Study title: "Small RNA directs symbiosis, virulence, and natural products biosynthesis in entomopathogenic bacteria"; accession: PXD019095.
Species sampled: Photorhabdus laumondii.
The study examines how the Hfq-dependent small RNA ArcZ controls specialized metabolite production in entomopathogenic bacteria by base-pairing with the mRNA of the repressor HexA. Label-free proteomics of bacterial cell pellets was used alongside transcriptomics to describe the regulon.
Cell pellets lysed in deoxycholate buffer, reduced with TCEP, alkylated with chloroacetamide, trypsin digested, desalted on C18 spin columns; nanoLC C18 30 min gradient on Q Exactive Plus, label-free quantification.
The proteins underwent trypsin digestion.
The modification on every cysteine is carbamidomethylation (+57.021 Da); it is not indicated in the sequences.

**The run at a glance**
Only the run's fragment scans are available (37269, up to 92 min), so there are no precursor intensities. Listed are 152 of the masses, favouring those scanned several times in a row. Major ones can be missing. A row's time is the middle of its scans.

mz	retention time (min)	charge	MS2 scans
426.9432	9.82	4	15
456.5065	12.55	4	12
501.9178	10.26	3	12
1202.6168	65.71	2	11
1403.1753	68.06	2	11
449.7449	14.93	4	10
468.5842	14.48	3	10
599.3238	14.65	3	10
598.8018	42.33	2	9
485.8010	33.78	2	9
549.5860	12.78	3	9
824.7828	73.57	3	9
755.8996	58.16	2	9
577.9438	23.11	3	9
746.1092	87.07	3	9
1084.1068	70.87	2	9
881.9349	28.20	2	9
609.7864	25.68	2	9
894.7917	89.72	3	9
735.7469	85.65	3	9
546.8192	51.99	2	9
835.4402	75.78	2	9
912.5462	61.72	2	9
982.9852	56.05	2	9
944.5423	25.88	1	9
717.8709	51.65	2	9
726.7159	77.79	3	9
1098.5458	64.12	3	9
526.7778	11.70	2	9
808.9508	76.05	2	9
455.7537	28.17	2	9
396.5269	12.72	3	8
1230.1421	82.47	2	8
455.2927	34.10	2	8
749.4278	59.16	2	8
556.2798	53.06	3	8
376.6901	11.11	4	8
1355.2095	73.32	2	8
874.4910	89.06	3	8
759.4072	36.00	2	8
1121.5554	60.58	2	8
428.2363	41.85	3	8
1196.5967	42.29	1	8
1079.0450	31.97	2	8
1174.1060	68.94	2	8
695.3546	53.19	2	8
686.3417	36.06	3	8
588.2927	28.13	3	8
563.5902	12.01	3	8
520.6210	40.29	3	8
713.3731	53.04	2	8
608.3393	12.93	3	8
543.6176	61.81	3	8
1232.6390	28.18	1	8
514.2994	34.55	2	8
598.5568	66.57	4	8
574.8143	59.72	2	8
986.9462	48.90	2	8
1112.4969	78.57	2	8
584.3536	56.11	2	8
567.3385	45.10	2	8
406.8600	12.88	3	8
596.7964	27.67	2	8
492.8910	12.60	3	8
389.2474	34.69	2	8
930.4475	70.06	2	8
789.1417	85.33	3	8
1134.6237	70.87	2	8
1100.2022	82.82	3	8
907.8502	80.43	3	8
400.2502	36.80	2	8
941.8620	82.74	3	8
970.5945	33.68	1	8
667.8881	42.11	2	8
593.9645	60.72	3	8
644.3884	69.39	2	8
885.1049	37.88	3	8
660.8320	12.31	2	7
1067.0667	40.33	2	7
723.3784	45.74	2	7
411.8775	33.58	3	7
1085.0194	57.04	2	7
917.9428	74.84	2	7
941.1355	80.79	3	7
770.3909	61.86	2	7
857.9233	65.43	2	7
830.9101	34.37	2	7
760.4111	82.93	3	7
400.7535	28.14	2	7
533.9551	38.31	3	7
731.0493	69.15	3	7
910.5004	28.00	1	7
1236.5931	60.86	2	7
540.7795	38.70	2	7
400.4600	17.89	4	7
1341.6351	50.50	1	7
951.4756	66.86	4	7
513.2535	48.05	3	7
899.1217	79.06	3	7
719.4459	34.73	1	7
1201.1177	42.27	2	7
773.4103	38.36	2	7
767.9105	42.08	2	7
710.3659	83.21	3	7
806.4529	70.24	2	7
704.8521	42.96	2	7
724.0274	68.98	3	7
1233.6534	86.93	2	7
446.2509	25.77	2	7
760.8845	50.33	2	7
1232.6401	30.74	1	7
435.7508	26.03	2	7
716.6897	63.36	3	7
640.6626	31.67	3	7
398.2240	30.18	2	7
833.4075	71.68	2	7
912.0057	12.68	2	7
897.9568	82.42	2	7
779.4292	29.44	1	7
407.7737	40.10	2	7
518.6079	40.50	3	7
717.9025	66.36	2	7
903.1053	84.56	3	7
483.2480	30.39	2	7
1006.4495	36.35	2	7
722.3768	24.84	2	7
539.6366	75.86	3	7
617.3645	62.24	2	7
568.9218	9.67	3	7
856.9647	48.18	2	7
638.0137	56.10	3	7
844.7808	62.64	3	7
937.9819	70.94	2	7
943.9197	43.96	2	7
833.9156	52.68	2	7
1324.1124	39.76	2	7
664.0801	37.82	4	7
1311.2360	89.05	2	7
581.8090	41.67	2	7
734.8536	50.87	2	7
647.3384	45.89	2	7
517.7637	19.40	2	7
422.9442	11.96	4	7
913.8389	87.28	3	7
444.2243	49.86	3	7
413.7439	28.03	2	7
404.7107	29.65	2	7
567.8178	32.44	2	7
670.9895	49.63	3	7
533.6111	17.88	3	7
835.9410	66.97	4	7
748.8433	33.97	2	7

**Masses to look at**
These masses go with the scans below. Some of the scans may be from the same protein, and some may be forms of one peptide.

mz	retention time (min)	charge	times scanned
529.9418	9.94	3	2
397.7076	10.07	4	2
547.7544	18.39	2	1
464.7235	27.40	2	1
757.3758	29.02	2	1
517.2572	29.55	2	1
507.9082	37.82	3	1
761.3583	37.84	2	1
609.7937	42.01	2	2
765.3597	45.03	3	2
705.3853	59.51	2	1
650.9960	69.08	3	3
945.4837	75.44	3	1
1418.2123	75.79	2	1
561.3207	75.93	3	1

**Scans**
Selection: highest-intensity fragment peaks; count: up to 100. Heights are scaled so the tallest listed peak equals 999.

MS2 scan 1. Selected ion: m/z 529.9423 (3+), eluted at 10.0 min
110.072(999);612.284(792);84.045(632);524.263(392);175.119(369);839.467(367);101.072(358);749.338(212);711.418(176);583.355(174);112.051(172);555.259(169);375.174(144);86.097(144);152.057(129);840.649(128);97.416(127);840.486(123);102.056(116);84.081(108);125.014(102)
Likeliest peptide: IRIEAQQHGGGHER (confidence 90%)
Fragment matches:
- 84.045: immonium E-18
- 86.097: immonium L/I
- 101.072: immonium Q
- 102.056: immonium E
- 110.072: immonium H
- 175.119: y1
- 375.174: y7^2
- 524.263: parent-17^3
- 555.259: y5
- 583.355: b5
- 612.284: y6
- 711.418: b6
- 749.338: y7
- 839.467: b7

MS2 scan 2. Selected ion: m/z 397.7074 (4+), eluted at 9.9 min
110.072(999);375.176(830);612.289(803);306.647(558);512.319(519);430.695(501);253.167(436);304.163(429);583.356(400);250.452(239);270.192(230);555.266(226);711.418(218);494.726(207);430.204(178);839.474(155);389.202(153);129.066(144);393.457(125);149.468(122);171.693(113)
The same neutral mass as scan 1, in a different charge state and at about the same time. Recurring here: that scan's b5, b6, b7, y5, y6 and y7^2.
Likeliest peptide: IRIEAQQHGGGHER (confidence 99%)
Fragment matches:
- 110.072: immonium H
- 250.452: y7^3
- 253.167: b2-17
- 270.192: b2
- 304.163: y2
- 306.647: y6^2
- 375.176: y7^2
- 393.457: parent-17^4
- 430.204: y8-18^2
- 430.695: y8-17^2
- 494.726: y9-17^2
- 512.319: b4
- 555.266: y5
- 583.356: b5
- 612.289: y6
- 711.418: b6
- 839.474: b7

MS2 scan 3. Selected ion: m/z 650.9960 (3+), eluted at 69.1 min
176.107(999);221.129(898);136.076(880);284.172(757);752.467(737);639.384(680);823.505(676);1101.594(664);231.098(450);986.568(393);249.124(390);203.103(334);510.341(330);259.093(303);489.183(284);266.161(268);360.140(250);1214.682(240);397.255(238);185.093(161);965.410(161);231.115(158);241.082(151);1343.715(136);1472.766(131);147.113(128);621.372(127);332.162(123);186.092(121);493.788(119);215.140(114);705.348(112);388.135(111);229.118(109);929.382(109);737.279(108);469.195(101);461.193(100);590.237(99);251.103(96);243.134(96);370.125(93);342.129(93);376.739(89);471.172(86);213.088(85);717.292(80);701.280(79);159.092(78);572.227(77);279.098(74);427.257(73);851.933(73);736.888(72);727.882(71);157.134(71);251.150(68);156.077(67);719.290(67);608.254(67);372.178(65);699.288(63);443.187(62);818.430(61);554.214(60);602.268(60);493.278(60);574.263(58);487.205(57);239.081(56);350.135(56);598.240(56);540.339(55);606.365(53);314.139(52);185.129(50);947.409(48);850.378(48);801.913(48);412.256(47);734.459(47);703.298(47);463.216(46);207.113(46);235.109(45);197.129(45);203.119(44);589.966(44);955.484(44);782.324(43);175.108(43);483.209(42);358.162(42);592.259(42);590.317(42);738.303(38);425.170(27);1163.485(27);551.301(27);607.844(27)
Likeliest peptide: FTTEEEIDYAIELIHK (confidence 99%)
Fragment matches:
- 136.076: immonium Y
- 147.113: y1
- 157.134: AI-28 internal
- 175.108: TT-28 internal
- 185.093: TT-18 internal
- 185.129: AI internal
- 203.103: TT internal
- 207.113: YA-28 internal
- 213.088: TE-18 internal
- 215.140: EI-28 internal
- 221.129: a2
- 229.118: ID internal
- 231.098: TE internal
- 231.115: b2-18
- 235.109: YA internal
- 241.082: EE-18 internal
- 243.134: EI internal
- 249.124: b2
- 251.103: DY-28 internal
- 251.150: IH internal
- 259.093: EE internal
- 266.161: y2-18
- 279.098: DY internal
- 284.172: y2
- 332.162: b3-18
- 342.129: TEE-18 internal
- 350.135: DYA internal
- 358.162: EID internal
- 360.140: TEE internal
- 370.125: EEE-18 internal
- 372.178: EEI internal
- 376.739: y6^2
- 388.135: EEE internal
- 397.255: y3
- 412.256: y7^2
- 427.257: AIEL internal
- 461.193: TTEE internal
- 463.216: IDYA internal
- 487.205: EEID internal
- 489.183: TEEE internal
- 493.278: ELIH internal
- 493.788: y8^2
- 510.341: y4
- 551.301: y9^2
- 607.844: y10^2
- 608.254: b5
- 621.372: y5-18
- 639.384: y5
- 719.290: b6-18
- 727.882: y12-18^2
- 734.459: y6-18
- 736.888: y12^2
- 752.467: y6
- 823.505: y7
- 850.378: b7
- 851.933: y14^2
- 947.409: b8-18
- 965.410: b8
- 986.568: y8
- 1101.594: y9
- 1214.682: y10
- 1343.715: y11
- 1472.766: y12

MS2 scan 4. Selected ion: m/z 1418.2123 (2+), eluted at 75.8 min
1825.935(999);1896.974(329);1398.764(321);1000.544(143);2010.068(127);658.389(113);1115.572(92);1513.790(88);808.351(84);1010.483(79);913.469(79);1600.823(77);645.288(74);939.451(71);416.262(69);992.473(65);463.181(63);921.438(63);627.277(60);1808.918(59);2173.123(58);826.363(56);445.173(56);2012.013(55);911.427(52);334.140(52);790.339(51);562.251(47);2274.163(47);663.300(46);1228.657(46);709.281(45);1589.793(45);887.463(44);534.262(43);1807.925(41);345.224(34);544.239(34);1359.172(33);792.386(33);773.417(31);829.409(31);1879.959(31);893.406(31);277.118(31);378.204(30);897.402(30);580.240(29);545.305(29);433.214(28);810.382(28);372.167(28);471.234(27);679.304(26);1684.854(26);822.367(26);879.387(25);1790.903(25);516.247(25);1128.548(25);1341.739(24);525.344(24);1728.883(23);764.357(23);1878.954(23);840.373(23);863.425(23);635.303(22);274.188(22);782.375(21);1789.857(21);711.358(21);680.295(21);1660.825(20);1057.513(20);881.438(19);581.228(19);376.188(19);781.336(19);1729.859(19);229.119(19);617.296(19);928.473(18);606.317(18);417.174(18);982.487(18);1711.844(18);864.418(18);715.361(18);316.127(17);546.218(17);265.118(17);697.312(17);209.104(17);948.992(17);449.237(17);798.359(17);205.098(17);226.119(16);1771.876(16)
Likeliest peptide: EGFEVTYLAPQSN(deam)GLIDLNDLEAAVR (confidence 99%)
Fragment matches:
- 205.098: GF internal
- 226.119: PQ internal
- 229.119: EV internal
- 265.118: TY internal
- 274.188: y2
- 277.118: FE internal
- 316.127: b3-18
- 334.140: b3
- 345.224: y3
- 376.188: FEV internal
- 378.204: TYL internal
- 416.262: y4
- 433.214: GFEV internal
- 445.173: b4-18
- 449.237: TYLA internal
- 463.181: b4
- 534.262: a5
- 544.239: b5-18
- 545.305: y5
- 562.251: b5
- 635.303: a6
- 645.288: b6-18
- 658.389: y6
- 663.300: b6
- 773.417: y7
- 798.359: a7
- 808.351: b7-18
- 826.363: b7
- 887.463: y8
- 913.469: y17^2
- 921.438: b8-18
- 939.451: b8
- 948.992: y18^2
- 982.487: a9
- 992.473: b9-18
- 1000.544: y9
- 1010.483: b9
- 1115.572: y10
- 1228.657: y11
- 1341.739: y12
- 1398.764: y13
- 1513.790: y14
- 1600.823: y15
- 1711.844: y16-17
- 1728.883: y16
- 1729.859: y16 M+1
- 1807.925: y17-18
- 1808.918: y17-17
- 1825.935: y17
- 1878.954: y18-18
- 1879.959: y18-17
- 1896.974: y18
- 2010.068: y19
- 2173.123: y20
- 2274.163: y21

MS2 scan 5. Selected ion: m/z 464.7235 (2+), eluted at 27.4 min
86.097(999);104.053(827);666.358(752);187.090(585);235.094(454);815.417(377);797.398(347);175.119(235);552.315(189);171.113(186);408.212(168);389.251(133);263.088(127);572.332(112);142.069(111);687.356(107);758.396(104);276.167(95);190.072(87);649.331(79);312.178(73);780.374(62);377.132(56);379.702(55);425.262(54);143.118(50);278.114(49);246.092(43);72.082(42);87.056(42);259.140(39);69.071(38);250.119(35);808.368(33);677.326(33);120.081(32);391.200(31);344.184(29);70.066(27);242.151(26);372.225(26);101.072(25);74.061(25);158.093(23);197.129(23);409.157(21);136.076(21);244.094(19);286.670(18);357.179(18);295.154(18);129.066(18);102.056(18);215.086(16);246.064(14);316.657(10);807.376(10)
Likeliest peptide: MMNYLTR (confidence 99%)
Fragment matches:
- 74.061: immonium T
- 86.097: immonium L/I
- 87.056: immonium N
- 104.053: immonium M
- 136.076: immonium Y
- 158.093: y1-17
- 175.119: y1
- 235.094: a2
- 246.092: MN internal
- 250.119: NY-28 internal
- 259.140: y2-17
- 263.088: b2
- 276.167: y2
- 278.114: NY internal
- 372.225: y3-17
- 377.132: b3
- 389.251: y3
- 391.200: NYL internal
- 409.157: MNY internal
- 552.315: y4
- 649.331: y5-17
- 666.358: y5
- 780.374: y6-17
- 797.398: y6
Another precursor seems to contribute: IGADFLHR (2+, m/z 464.75): b2 171.113, b3 242.151, y2 312.178, b4 357.179, y3 425.262, y4 572.332, y5 687.356, y6 758.396, y7 815.417

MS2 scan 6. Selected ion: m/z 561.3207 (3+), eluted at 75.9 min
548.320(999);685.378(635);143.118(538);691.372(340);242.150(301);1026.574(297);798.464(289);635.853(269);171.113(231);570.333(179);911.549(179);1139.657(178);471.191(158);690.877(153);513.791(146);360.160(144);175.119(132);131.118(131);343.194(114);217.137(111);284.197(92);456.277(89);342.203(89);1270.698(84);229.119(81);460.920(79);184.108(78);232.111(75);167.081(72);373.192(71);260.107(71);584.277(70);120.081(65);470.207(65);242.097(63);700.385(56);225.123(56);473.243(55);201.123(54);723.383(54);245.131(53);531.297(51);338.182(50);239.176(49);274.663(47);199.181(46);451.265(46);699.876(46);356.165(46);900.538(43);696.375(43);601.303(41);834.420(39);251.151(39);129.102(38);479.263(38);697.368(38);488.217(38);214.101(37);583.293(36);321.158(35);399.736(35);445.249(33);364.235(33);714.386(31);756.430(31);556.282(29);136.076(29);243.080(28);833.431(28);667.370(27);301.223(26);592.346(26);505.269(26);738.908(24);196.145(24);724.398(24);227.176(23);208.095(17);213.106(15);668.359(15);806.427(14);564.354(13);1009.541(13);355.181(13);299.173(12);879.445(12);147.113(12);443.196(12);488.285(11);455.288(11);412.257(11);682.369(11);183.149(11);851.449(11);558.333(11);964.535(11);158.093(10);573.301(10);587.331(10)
Likeliest peptide: GLIQMLDLLHPIYR (confidence 99%)
Fragment matches:
- 136.076: immonium Y
- 143.118: a2
- 158.093: y1-17
- 171.113: b2
- 175.119: y1
- 199.181: LI-28 internal
- 201.123: LD-28 internal
- 217.137: ML-28 internal
- 227.176: LI internal
- 229.119: LD internal
- 232.111: QM-28 internal
- 242.150: IQ internal
- 245.131: ML internal
- 251.151: LH internal
- 260.107: QM internal
- 274.663: y4^2
- 284.197: b3
- 321.158: y2-17
- 338.182: y2
- 342.203: LDL internal
- 343.194: y5^2
- 360.160: MLD internal
- 364.235: LLH internal
- 373.192: IQM internal
- 399.736: y6^2
- 412.257: b4
- 451.265: y3
- 455.288: LDLL internal
- 456.277: y7^2
- 473.243: MLDL internal
- 479.263: DLLH internal
- 488.217: QMLD internal
- 513.791: y8^2
- 531.297: y4-17
- 548.320: y4
- 570.333: y9^2
- 635.853: y10^2
- 668.359: y5-17
- 685.378: y5
- 690.877: y11-18^2
- 691.372: y11-17^2
- 699.876: y11^2
- 700.385: y11^2 M+1
- 756.430: y12^2
- 798.464: y6
- 911.549: y7
- 1009.541: y8-17
- 1026.574: y8
- 1139.657: y9
- 1270.698: y10

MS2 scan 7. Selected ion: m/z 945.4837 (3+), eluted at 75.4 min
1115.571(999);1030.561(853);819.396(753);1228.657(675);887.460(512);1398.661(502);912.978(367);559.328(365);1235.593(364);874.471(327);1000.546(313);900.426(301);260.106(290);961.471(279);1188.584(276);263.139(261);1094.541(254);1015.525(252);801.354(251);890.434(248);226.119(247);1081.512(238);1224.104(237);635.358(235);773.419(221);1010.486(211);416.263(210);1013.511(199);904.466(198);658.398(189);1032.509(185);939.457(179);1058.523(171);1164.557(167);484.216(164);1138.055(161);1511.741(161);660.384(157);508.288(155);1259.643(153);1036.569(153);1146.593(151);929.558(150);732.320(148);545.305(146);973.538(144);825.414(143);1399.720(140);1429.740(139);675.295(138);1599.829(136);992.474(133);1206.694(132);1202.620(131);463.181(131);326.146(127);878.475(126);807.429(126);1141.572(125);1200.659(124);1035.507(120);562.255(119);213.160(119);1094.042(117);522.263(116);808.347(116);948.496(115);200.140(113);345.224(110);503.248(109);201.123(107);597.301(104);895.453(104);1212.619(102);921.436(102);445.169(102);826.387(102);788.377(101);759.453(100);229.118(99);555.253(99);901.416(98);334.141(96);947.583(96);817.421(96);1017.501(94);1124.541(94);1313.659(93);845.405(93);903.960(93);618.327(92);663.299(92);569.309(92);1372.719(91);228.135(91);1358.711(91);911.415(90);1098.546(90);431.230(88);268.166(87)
Against scan 4, the neutral mass is about 0.98 Da lighter. The peaks in common include scan 4's y4, y5, y6, y7, y8, y9, y10 and y11. Moved by the same mass, divided by the ion's charge: that scan's y15 to 1599.829, y17^2 to 912.978, y18^2 to 948.496.
Likeliest peptide: EGFEVTYLAPQSNGLIDLNDLEAAVR (confidence 99%)
Fragment matches:
- 334.141: b3
- 345.224: y3
- 416.263: y4
- 445.169: b4-18
- 463.181: b4
- 484.216: PQSNG internal
- 545.305: y5
- 562.255: b5
- 597.301: PQSNGL internal
- 658.398: y6
- 663.299: b6
- 773.419: y7
- 808.347: b7-18
- 887.460: y8
- 904.466: y17-17^2
- 912.978: y17^2
- 921.436: b8-18
- 939.457: b8
- 948.496: y18^2
- 992.474: b9-18
- 1000.546: y9
- 1010.486: b9
- 1098.546: y10-17
- 1115.571: y10
- 1228.657: y11
- 1235.593: b11
- 1599.829: y15

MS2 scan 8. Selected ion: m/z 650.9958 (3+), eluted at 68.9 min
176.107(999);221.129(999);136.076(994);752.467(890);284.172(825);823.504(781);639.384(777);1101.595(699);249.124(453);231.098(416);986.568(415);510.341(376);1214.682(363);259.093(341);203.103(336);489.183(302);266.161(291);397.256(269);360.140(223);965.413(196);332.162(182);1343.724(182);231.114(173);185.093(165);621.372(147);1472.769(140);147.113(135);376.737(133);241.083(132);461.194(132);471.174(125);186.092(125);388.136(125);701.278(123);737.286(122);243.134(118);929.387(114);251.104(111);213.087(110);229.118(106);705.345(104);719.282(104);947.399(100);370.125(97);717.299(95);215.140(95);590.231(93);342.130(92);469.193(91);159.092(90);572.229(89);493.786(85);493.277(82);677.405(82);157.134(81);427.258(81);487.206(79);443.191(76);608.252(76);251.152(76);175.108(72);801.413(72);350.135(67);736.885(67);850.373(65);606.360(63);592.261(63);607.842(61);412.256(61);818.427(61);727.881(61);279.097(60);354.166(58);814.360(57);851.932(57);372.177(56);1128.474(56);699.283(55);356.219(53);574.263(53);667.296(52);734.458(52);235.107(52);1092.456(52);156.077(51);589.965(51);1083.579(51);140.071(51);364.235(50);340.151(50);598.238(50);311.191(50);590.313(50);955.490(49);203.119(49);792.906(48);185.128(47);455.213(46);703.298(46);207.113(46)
Same precursor as scan 3 and at about the same time. Recurring here: scan 3's y8^2, y9, y10, y10^2, y11, y12, y12^2 and y14^2.
Likeliest peptide: FTTEEEIDYAIELIHK (confidence 99%)
Fragment matches:
- 136.076: immonium Y
- 147.113: y1
- 157.134: AI-28 internal
- 175.108: TT-28 internal
- 185.093: TT-18 internal
- 185.128: AI internal
- 203.103: TT internal
- 207.113: YA-28 internal
- 213.087: TE-18 internal
- 215.140: EI-28 internal
- 221.129: a2
- 229.118: ID internal
- 231.098: TE internal
- 231.114: b2-18
- 235.107: YA internal
- 241.083: EE-18 internal
- 243.134: EI internal
- 249.124: b2
- 251.104: DY-28 internal
- 251.152: IH internal
- 259.093: EE internal
- 266.161: y2-18
- 279.097: DY internal
- 284.172: y2
- 311.191: y5-18^2
- 332.162: b3-18
- 342.130: TEE-18 internal
- 350.135: DYA internal
- 354.166: EEI-18 internal
- 356.219: IEL internal
- 360.140: TEE internal
- 364.235: LIH internal
- 370.125: EEE-18 internal
- 372.177: EEI internal
- 376.737: y6^2
- 388.136: EEE internal
- 397.256: y3
- 412.256: y7^2
- 427.258: AIEL internal
- 461.194: TTEE internal
- 487.206: EEID internal
- 489.183: TEEE internal
- 493.277: ELIH internal
- 493.786: y8^2
- 510.341: y4
- 607.842: y10^2
- 608.252: b5
- 621.372: y5-18
- 639.384: y5
- 719.282: b6-18
- 727.881: y12-18^2
- 734.458: y6-18
- 736.885: y12^2
- 752.467: y6
- 801.413: y13^2
- 823.504: y7
- 851.932: y14^2
- 947.399: b8-18
- 965.413: b8
- 986.568: y8
- 1083.579: y9-18
- 1101.595: y9
- 1128.474: b9
- 1214.682: y10
- 1343.724: y11
- 1472.769: y12

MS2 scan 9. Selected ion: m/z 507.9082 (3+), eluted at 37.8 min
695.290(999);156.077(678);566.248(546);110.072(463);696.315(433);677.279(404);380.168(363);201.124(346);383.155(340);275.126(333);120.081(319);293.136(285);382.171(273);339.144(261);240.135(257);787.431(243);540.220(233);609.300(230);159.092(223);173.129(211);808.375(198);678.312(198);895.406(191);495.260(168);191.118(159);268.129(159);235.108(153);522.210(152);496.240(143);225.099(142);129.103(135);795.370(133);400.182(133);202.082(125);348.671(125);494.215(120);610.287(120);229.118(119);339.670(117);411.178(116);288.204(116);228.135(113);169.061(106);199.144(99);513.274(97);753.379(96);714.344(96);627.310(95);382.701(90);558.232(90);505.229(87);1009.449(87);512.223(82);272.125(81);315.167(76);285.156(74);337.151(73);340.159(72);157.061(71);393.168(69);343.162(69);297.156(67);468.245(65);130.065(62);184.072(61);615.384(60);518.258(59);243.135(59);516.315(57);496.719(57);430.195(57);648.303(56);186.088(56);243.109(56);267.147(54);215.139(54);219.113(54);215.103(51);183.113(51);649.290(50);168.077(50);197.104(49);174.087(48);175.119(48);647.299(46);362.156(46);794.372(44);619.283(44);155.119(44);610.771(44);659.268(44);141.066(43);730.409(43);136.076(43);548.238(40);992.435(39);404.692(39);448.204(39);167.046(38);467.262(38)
Likeliest peptide: QGVDLNSIEWSHH (confidence 99%)
Fragment matches:
- 110.072: immonium H
- 156.077: y1
- 159.092: immonium W
- 168.077: b2-18
- 169.061: b2-17
- 173.129: SI-28 internal
- 174.087: NS-28 internal
- 183.113: SI-18 internal
- 184.072: NS-18 internal
- 186.088: b2
- 197.104: SH-28 internal
- 201.124: SI internal
- 202.082: NS internal
- 215.103: VD internal
- 215.139: IE-28 internal
- 225.099: SH internal
- 228.135: LN internal
- 229.118: DL internal
- 243.135: IE internal
- 267.147: b3-18
- 268.129: b3-17
- 272.125: GVD internal
- 275.126: y2-18
- 285.156: b3
- 293.136: y2
- 297.156: LNS-18 internal
- 315.167: LNS internal
- 339.144: y5-18^2
- 343.162: DLN internal
- 362.156: y3-18
- 380.168: y3
- 382.171: b4-18
- 383.155: b4-17
- 393.168: WSH-18 internal
- 400.182: b4
- 404.692: y6^2
- 411.178: WSH internal
- 430.195: DLNS internal
- 448.204: y7^2
- 495.260: b5-18
- 496.240: b5-17
- 496.719: y8-17^2
- 505.229: y8^2
- 540.220: EWSH internal
- 548.238: y4-18
- 566.248: y4
- 609.300: b6-18
- 610.287: b6-17
- 610.771: y10-17^2
- 619.283: y10^2
- 627.310: b6
- 677.279: y5-18
- 695.290: y5
- 714.344: b7
- 808.375: y6
- 895.406: y7
- 1009.449: y8

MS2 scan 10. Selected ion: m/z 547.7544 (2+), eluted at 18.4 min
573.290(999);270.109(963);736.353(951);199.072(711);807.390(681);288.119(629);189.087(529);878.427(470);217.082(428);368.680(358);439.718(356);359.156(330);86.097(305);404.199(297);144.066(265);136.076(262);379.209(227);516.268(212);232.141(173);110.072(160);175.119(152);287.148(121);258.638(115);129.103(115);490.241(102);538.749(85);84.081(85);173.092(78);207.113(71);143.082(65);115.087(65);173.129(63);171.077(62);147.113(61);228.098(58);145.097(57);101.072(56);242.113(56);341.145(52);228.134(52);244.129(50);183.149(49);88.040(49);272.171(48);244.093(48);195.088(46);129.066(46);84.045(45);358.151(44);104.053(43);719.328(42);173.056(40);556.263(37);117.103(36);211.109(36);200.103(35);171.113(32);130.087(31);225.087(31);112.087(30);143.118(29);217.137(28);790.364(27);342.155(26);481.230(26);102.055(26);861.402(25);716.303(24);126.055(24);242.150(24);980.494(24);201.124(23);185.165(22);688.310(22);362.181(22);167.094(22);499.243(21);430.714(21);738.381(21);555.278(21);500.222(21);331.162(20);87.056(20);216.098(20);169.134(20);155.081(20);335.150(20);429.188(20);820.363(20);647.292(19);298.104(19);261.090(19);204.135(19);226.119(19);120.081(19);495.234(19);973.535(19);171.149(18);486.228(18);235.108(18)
Likeliest peptide: DTAAYGHFGR (confidence 99%)
Fragment matches:
- 88.040: a1
- 110.072: immonium H
- 112.087: immonium R-17
- 115.087: AA-28 internal
- 120.081: immonium F
- 136.076: immonium Y
- 143.082: AA internal
- 145.097: TA-28 internal
- 155.081: TA-18 internal
- 167.094: GH-28 internal
- 173.092: TA internal
- 175.119: y1
- 189.087: a2
- 195.088: GH internal
- 199.072: b2-18
- 207.113: AY-28 internal
- 217.082: b2
- 226.119: TAA-18 internal
- 232.141: y2
- 235.108: AY internal
- 244.129: TAA internal
- 270.109: b3-18
- 287.148: y5^2
- 288.119: b3
- 331.162: a4
- 341.145: b4-18
- 342.155: GHF internal
- 358.151: YGH internal
- 359.156: b4
- 362.181: y3-17
- 368.680: y6^2
- 379.209: y3
- 404.199: y7^2
- 429.188: AYGH internal
- 439.718: y8^2
- 490.241: y9^2
- 499.243: y4-17
- 516.268: y4
- 538.749: parent-18^2
- 556.263: y5-17
- 573.290: y5
- 688.310: a7
- 716.303: b7
- 719.328: y6-17
- 736.353: y6
- 790.364: y7-17
- 807.390: y7
- 861.402: y8-17
- 878.427: y8

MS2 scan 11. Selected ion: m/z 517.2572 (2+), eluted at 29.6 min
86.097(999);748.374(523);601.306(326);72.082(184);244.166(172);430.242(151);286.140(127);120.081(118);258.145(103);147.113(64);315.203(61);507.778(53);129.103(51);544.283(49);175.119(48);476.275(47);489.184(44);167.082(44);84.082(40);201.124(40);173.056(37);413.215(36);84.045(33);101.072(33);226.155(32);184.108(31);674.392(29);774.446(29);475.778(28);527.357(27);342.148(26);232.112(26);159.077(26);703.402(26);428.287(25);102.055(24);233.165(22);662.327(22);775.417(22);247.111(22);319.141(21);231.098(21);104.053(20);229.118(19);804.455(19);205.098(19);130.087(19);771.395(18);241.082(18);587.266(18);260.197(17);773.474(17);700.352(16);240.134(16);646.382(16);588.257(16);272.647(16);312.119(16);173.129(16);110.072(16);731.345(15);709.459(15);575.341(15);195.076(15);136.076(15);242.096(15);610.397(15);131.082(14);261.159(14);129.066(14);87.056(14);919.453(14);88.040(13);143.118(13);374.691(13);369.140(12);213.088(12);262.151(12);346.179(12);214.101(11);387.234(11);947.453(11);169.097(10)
Likeliest peptide: DGIFGNPASR (confidence 99%)
Fragment matches:
- 86.097: immonium L/I
- 87.056: immonium N
- 88.040: a1
- 120.081: immonium F
- 131.082: AS-28 internal
- 159.077: AS internal
- 169.097: PA internal
- 173.056: b2
- 175.119: y1
- 205.098: FG internal
- 233.165: IF-28 internal
- 258.145: a3
- 261.159: IF internal
- 262.151: y2
- 272.647: y5^2
- 286.140: b3
- 319.141: FGN internal
- 374.691: y7^2
- 413.215: y4-17
- 430.242: y4
- 544.283: y5
- 601.306: y6
- 731.345: y7-17
- 748.374: y7

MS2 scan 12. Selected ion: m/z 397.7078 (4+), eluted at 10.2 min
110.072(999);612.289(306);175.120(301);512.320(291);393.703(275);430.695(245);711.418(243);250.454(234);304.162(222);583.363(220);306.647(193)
The same precursor as scan 2 and at about the same time. The peaks in common include that scan's b4, b5, b6, y2, y6, y6^2 and y7^3.
Likeliest peptide: IRIEAQQHGGGHER (confidence 99%)
Fragment matches:
- 110.072: immonium H
- 175.120: y1
- 250.454: y7^3
- 304.162: y2
- 306.647: y6^2
- 430.695: y8-17^2
- 512.320: b4
- 583.363: b5
- 612.289: y6
- 711.418: b6

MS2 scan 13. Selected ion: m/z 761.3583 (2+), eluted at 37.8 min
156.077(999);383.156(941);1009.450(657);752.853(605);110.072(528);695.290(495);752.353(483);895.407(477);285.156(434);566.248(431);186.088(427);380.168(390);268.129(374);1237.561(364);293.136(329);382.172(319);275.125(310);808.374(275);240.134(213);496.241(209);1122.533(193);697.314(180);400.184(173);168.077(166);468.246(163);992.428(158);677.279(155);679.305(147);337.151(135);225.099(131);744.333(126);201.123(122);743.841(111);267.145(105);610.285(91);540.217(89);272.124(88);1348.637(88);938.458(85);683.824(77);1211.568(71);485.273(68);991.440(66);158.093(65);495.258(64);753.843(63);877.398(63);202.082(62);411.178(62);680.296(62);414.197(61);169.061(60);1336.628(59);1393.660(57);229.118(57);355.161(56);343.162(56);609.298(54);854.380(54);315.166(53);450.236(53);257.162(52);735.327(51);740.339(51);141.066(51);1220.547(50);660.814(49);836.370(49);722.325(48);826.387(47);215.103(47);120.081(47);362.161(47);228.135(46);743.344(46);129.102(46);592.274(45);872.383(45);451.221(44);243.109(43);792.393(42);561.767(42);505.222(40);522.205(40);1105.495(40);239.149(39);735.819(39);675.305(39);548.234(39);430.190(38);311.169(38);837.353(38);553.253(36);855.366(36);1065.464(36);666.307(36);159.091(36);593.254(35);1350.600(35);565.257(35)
Same neutral mass as scan 9, at another charge and at about the same time. Shared peaks include that scan's y1, y2, y3, y4, y5, y6, y7 and y8.
Likeliest peptide: QGVDLNSIEWSHH (confidence 99%)
Fragment matches:
- 110.072: immonium H
- 156.077: y1
- 158.093: a2
- 159.091: immonium W
- 168.077: b2-18
- 169.061: b2-17
- 186.088: b2
- 201.123: SI internal
- 202.082: NS internal
- 215.103: VD internal
- 225.099: SH internal
- 228.135: LN internal
- 229.118: DL internal
- 257.162: a3
- 267.145: b3-18
- 268.129: b3-17
- 272.124: GVD internal
- 275.125: y2-18
- 285.156: b3
- 293.136: y2
- 315.166: LNS internal
- 343.162: DLN internal
- 362.161: y3-18
- 380.168: y3
- 382.172: b4-18
- 383.156: b4-17
- 400.184: b4
- 411.178: WSH internal
- 430.190: DLNS internal
- 495.258: b5-18
- 496.241: b5-17
- 540.217: EWSH internal
- 548.234: y4-18
- 553.253: y9-17^2
- 561.767: y9^2
- 566.248: y4
- 609.298: b6-18
- 610.285: b6-17
- 675.305: b12-17^2
- 677.279: y5-18
- 683.824: b12^2
- 695.290: y5
- 752.353: parent-18^2
- 752.853: parent-17^2
- 808.374: y6
- 877.398: y7-18
- 895.407: y7
- 938.458: b9-18
- 991.440: y8-18
- 992.428: y8-17
- 1009.450: y8
- 1122.533: y9
- 1211.568: b11-18
- 1237.561: y10
- 1336.628: y11
- 1348.637: b12-18
- 1393.660: y12

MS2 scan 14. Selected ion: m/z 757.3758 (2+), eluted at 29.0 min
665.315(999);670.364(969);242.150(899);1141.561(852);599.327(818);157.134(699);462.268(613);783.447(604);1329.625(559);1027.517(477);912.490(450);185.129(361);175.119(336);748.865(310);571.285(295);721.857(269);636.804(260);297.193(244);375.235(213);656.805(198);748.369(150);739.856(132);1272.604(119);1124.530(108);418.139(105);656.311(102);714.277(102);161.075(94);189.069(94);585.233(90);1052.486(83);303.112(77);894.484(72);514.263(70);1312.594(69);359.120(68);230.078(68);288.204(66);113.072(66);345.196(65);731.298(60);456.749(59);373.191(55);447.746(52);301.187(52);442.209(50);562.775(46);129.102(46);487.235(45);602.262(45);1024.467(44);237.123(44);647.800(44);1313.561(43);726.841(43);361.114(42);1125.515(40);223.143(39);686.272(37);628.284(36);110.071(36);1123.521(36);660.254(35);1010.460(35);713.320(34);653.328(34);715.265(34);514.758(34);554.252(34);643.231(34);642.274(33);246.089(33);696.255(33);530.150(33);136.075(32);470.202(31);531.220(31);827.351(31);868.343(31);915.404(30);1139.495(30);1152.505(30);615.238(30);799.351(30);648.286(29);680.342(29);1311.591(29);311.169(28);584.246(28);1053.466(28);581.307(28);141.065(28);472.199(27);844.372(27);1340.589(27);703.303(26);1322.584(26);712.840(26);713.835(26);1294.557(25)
Likeliest peptide: ALGMNDELAHSSIR (confidence 99%)
Fragment matches:
- 110.071: immonium H
- 157.134: a2
- 161.075: GM-28 internal
- 175.119: y1
- 185.129: b2
- 189.069: GM internal
- 230.078: ND internal
- 242.150: b3
- 246.089: MN internal
- 288.204: y2
- 303.112: GMN internal
- 345.196: a4
- 359.120: NDE internal
- 361.114: MND internal
- 373.191: b4
- 375.235: y3
- 418.139: GMND internal
- 447.746: y8-18^2
- 456.749: y8^2
- 462.268: y4
- 470.202: b5-17
- 472.199: NDEL internal
- 487.235: b5
- 514.263: y9^2
- 514.758: y9^2 M+1
- 562.775: y10-17^2
- 571.285: y10^2
- 584.246: b6-18
- 585.233: b6-17
- 599.327: y5
- 602.262: b6
- 636.804: y11^2
- 656.311: y12-18^2
- 656.805: y12-17^2
- 665.315: y12^2
- 670.364: y6
- 703.303: a7
- 714.277: b7-17
- 721.857: y13^2
- 731.298: b7
- 748.369: parent-18^2
- 748.865: parent-17^2
- 783.447: y7
- 894.484: y8-18
- 912.490: y8
- 1027.517: y9
- 1052.486: b10
- 1124.530: y10-17
- 1125.515: y10-17 M+1
- 1141.561: y10
- 1272.604: y11
- 1312.594: y12-17
- 1329.625: y12

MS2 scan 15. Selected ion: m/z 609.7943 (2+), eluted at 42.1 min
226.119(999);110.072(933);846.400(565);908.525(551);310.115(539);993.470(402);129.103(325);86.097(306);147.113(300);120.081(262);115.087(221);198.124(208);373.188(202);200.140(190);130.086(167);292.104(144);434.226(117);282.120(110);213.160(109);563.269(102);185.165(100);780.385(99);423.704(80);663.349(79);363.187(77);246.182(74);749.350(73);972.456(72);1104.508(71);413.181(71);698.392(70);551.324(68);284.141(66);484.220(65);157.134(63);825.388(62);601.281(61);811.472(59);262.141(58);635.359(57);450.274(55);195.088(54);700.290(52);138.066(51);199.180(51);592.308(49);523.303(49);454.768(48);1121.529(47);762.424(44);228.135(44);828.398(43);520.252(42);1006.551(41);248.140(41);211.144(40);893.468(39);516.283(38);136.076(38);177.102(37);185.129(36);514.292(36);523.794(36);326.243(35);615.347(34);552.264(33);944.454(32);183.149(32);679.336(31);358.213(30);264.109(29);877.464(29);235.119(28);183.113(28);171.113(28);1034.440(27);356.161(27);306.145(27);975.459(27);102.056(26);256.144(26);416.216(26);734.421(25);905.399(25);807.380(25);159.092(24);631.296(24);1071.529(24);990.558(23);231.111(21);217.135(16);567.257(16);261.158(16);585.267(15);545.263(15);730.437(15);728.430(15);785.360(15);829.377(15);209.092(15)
Likeliest peptide: PQFPWEATDK (confidence 99%)
Fragment matches:
- 102.056: immonium E
- 120.081: immonium F
- 129.103: y1-18
- 130.086: y1-17
- 147.113: y1
- 159.092: immonium W
- 198.124: a2
- 209.092: b2-17
- 226.119: b2
- 262.141: y2
- 356.161: b3-17
- 363.187: y3
- 373.188: b3
- 413.181: PWE internal
- 416.216: y4-18
- 423.704: y7^2
- 434.226: y4
- 484.220: PWEA internal
- 545.263: y5-18
- 552.264: y9-18^2
- 563.269: y5
- 585.267: PWEAT internal
- 601.281: parent-17^2
- 700.290: PWEATD internal
- 749.350: y6
- 785.360: b6
- 829.377: y7-17
- 846.400: y7
- 975.459: y8-18
- 993.470: y8
- 1104.508: y9-17
- 1121.529: y9

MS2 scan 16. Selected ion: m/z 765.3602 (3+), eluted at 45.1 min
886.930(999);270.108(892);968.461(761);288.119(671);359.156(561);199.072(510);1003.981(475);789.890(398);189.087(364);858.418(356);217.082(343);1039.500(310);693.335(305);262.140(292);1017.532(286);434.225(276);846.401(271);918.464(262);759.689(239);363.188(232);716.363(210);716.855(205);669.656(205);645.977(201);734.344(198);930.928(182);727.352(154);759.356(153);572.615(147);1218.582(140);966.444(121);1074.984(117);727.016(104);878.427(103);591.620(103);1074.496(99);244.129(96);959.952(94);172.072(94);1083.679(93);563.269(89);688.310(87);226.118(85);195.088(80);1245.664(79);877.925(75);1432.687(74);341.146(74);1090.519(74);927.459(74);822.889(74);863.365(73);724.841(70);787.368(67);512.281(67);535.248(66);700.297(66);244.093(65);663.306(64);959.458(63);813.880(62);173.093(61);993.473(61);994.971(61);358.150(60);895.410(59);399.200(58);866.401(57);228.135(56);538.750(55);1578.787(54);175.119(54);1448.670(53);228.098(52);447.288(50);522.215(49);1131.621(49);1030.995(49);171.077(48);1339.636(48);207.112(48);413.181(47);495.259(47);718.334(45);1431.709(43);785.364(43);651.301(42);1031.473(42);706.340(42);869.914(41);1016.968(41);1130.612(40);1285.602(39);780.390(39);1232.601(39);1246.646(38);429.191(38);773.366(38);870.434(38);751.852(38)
Against scan 15, this peptide measures about 1075.48 Da heavier. Shared peaks include that scan's y2, y3, y4, y5, y7 and y8. Moved by the same mass: scan 15's b3 to 1448.670 (b13 here).
Likeliest peptide: DTAAYGHFGRPQFPWEATDK (confidence 99%)
Fragment matches:
- 173.093: y3-18^2
- 189.087: a2
- 195.088: GH internal
- 199.072: b2-18
- 217.082: b2
- 226.118: PQ internal
- 244.129: y2-18
- 262.140: y2
- 270.108: b3-18
- 288.119: b3
- 341.146: b4-18
- 358.150: YGH internal
- 359.156: b4
- 363.188: y3
- 413.181: PWE internal
- 429.191: AYGH internal
- 434.225: y4
- 522.215: b5
- 538.750: b10^2
- 563.269: y5
- 651.301: b12^2
- 669.656: y17^3
- 693.335: y18^3
- 700.297: PWEATD internal
- 724.841: b13^2
- 727.016: y19^3
- 727.352: y19^3 M+1
- 759.356: parent-18^3
- 759.689: parent-17^3
- 773.366: b14^2
- 785.364: PQFPWE internal
- 789.890: y13^2
- 846.401: y7
- 858.418: y14^2
- 863.365: b8
- 866.401: b15^2
- 877.925: y15-18^2
- 878.427: y15-18^2 M+1
- 886.930: y15^2
- 930.928: b16^2
- 959.458: y16-18^2
- 959.952: y16-17^2
- 966.444: b17^2
- 968.461: y16^2
- 993.473: y8
- 994.971: y17-18^2
- 1003.981: y17^2
- 1016.968: b18^2
- 1030.995: y18-17^2
- 1039.500: y18^2
- 1218.582: y10
- 1431.709: y12
- 1448.670: b13

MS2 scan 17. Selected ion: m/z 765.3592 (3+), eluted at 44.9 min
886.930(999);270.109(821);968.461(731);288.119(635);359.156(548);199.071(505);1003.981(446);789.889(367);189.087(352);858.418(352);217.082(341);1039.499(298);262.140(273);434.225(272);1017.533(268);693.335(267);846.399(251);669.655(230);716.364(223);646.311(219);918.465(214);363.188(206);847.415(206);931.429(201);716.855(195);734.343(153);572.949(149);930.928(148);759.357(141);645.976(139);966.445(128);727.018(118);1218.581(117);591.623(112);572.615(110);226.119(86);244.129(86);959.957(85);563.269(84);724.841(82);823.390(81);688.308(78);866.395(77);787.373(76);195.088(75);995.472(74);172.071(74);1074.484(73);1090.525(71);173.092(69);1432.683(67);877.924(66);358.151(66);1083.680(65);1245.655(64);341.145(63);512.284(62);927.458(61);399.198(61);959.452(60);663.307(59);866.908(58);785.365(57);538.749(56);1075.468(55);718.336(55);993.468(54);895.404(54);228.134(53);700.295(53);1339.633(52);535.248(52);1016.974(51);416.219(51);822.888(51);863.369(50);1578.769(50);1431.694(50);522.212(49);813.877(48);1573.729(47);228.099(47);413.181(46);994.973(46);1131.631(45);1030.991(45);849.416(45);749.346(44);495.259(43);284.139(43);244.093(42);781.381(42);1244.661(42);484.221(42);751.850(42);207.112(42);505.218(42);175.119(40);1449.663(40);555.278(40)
Same precursor as scan 16 and at about the same time. Recurring here: that scan's y14^2, y15^2, y16^2, y17^2, y17^3, y18^2, y18^3 and y19^3.
Likeliest peptide: DTAAYGHFGRPQFPWEATDK (confidence 99%)
Fragment matches:
- 173.092: y3-18^2
- 189.087: a2
- 195.088: GH internal
- 199.071: b2-18
- 217.082: b2
- 226.119: PQ internal
- 244.129: y2-18
- 262.140: y2
- 270.109: b3-18
- 284.139: PW internal
- 288.119: b3
- 341.145: b4-18
- 358.151: YGH internal
- 359.156: b4
- 363.188: y3
- 413.181: PWE internal
- 416.219: y4-18
- 434.225: y4
- 484.221: PWEA internal
- 505.218: YGHF internal
- 538.749: b10^2
- 563.269: y5
- 669.655: y17^3
- 693.335: y18^3
- 700.295: PWEATD internal
- 724.841: b13^2
- 727.018: y19^3
- 749.346: y6
- 759.357: parent-18^3
- 781.381: y13-17^2
- 785.365: PQFPWE internal
- 789.889: y13^2
- 846.399: y7
- 847.415: y7 M+1
- 849.416: y14-18^2
- 858.418: y14^2
- 863.369: b8
- 877.924: y15-18^2
- 886.930: y15^2
- 930.928: b16^2
- 931.429: b16^2 M+1
- 959.452: y16-18^2
- 959.957: y16-17^2
- 966.445: b17^2
- 968.461: y16^2
- 993.468: y8
- 994.973: y17-18^2
- 995.472: y17-17^2
- 1003.981: y17^2
- 1016.974: b18^2
- 1030.991: y18-17^2
- 1039.499: y18^2
- 1074.484: b19^2
- 1218.581: y10
- 1431.694: y12
- 1432.683: y12 M+1
- 1578.769: y13

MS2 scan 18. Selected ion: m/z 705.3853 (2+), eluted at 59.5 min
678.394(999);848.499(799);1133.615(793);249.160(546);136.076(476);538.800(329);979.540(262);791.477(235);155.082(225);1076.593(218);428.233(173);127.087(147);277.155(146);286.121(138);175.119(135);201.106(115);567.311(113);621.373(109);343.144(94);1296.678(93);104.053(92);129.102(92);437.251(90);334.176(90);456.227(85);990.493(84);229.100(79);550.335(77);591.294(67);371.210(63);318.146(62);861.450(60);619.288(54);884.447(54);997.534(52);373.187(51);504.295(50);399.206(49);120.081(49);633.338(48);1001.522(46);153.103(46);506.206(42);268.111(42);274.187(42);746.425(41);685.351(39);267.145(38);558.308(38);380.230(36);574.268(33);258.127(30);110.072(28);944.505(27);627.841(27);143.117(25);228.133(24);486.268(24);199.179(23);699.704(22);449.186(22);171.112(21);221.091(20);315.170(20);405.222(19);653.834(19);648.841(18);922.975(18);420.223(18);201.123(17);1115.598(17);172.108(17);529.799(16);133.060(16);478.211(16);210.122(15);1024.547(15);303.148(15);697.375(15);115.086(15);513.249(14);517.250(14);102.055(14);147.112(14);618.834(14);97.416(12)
Likeliest peptide: IYGPMGIGALYVR (confidence 99%)
Fragment matches:
- 104.053: immonium M
- 127.087: GP-28 internal
- 136.076: immonium Y
- 143.117: GI-28 internal
- 155.082: GP internal
- 171.112: GI internal
- 175.119: y1
- 201.106: PM-28 internal
- 221.091: YG internal
- 229.100: PM internal
- 249.160: a2
- 274.187: y2
- 277.155: b2
- 286.121: GPM internal
- 318.146: YGP internal
- 334.176: b3
- 343.144: GPMG internal
- 399.206: PMGI internal
- 420.223: y3-17
- 437.251: y3
- 449.186: YGPM internal
- 456.227: PMGIG internal
- 538.800: y10^2
- 550.335: y4
- 567.311: y11^2
- 591.294: a6
- 619.288: b6
- 621.373: y5
- 648.841: y12^2
- 678.394: y6
- 791.477: y7
- 848.499: y8
- 979.540: y9
- 1076.593: y10
- 1133.615: y11
- 1296.678: y12
Another precursor seems to contribute: LNELREELKEDLEVVMR (3+, m/z 705.71): b2 228.133, y3 405.222, y4 504.295, y5 633.338, y6 746.425, y7 861.450, b7 884.447, y8 990.493, b8 997.534

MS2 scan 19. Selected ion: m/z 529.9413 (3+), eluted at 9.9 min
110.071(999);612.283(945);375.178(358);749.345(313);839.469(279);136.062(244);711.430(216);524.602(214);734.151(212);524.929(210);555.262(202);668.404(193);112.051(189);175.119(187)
Same neutral mass as scan 12, at another charge and at about the same time. Recurring here: scan 12's b6, y1 and y6.
Likeliest peptide: IRIEAQQHGGGHER (confidence 90%)
Fragment matches:
- 110.071: immonium H
- 175.119: y1
- 375.178: y7^2
- 555.262: y5
- 612.283: y6
- 711.430: b6
- 749.345: y7
- 839.469: b7

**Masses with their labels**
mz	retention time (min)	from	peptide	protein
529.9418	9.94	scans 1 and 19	IRIEAQQHGGGHER	iscS
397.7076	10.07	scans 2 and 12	IRIEAQQHGGGHER	iscS
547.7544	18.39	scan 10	DTAAYGHFGR	metK
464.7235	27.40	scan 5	MMNYLTR	iscS
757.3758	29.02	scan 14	ALGMNDELAHSSIR	iscS
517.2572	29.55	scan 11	DGIFGNPASR	iscS
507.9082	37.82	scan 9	QGVDLNSIEWSHH	iscS
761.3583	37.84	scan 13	QGVDLNSIEWSHH	iscS
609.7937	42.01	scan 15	PQFPWEATDK	metK
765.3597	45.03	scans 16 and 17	DTAAYGHFGRPQFPWEATDK	metK
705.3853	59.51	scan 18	IYGPMGIGALYVR	iscS
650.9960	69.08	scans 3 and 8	FTTEEEIDYAIELIHK	iscS
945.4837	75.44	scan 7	EGFEVTYLAPQSNGLIDLNDLEAAVR	iscS
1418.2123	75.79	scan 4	EGFEVTYLAPQSN(deam)GLIDLNDLEAAVR	iscS
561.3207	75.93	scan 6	GLIQMLDLLHPIYR	metK

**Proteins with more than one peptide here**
- Scans 1, 2, 3, 4, 5, 7, 8, 9, 11, 12, 13, 14, 18 and 19: 8 peptides of Cysteine desulfurase IscS (iscS, Q7N224). These scans cover residues 23-39, 117-142, 207-219, 224-237, 341-354, 360-375 and 392-404 of its 404 residues.
- Scans 6, 10, 15, 16 and 17: 4 peptides of S-adenosylmethionine synthase (metK, Q7N119). These scans cover residues 340-373 of its 390 residues.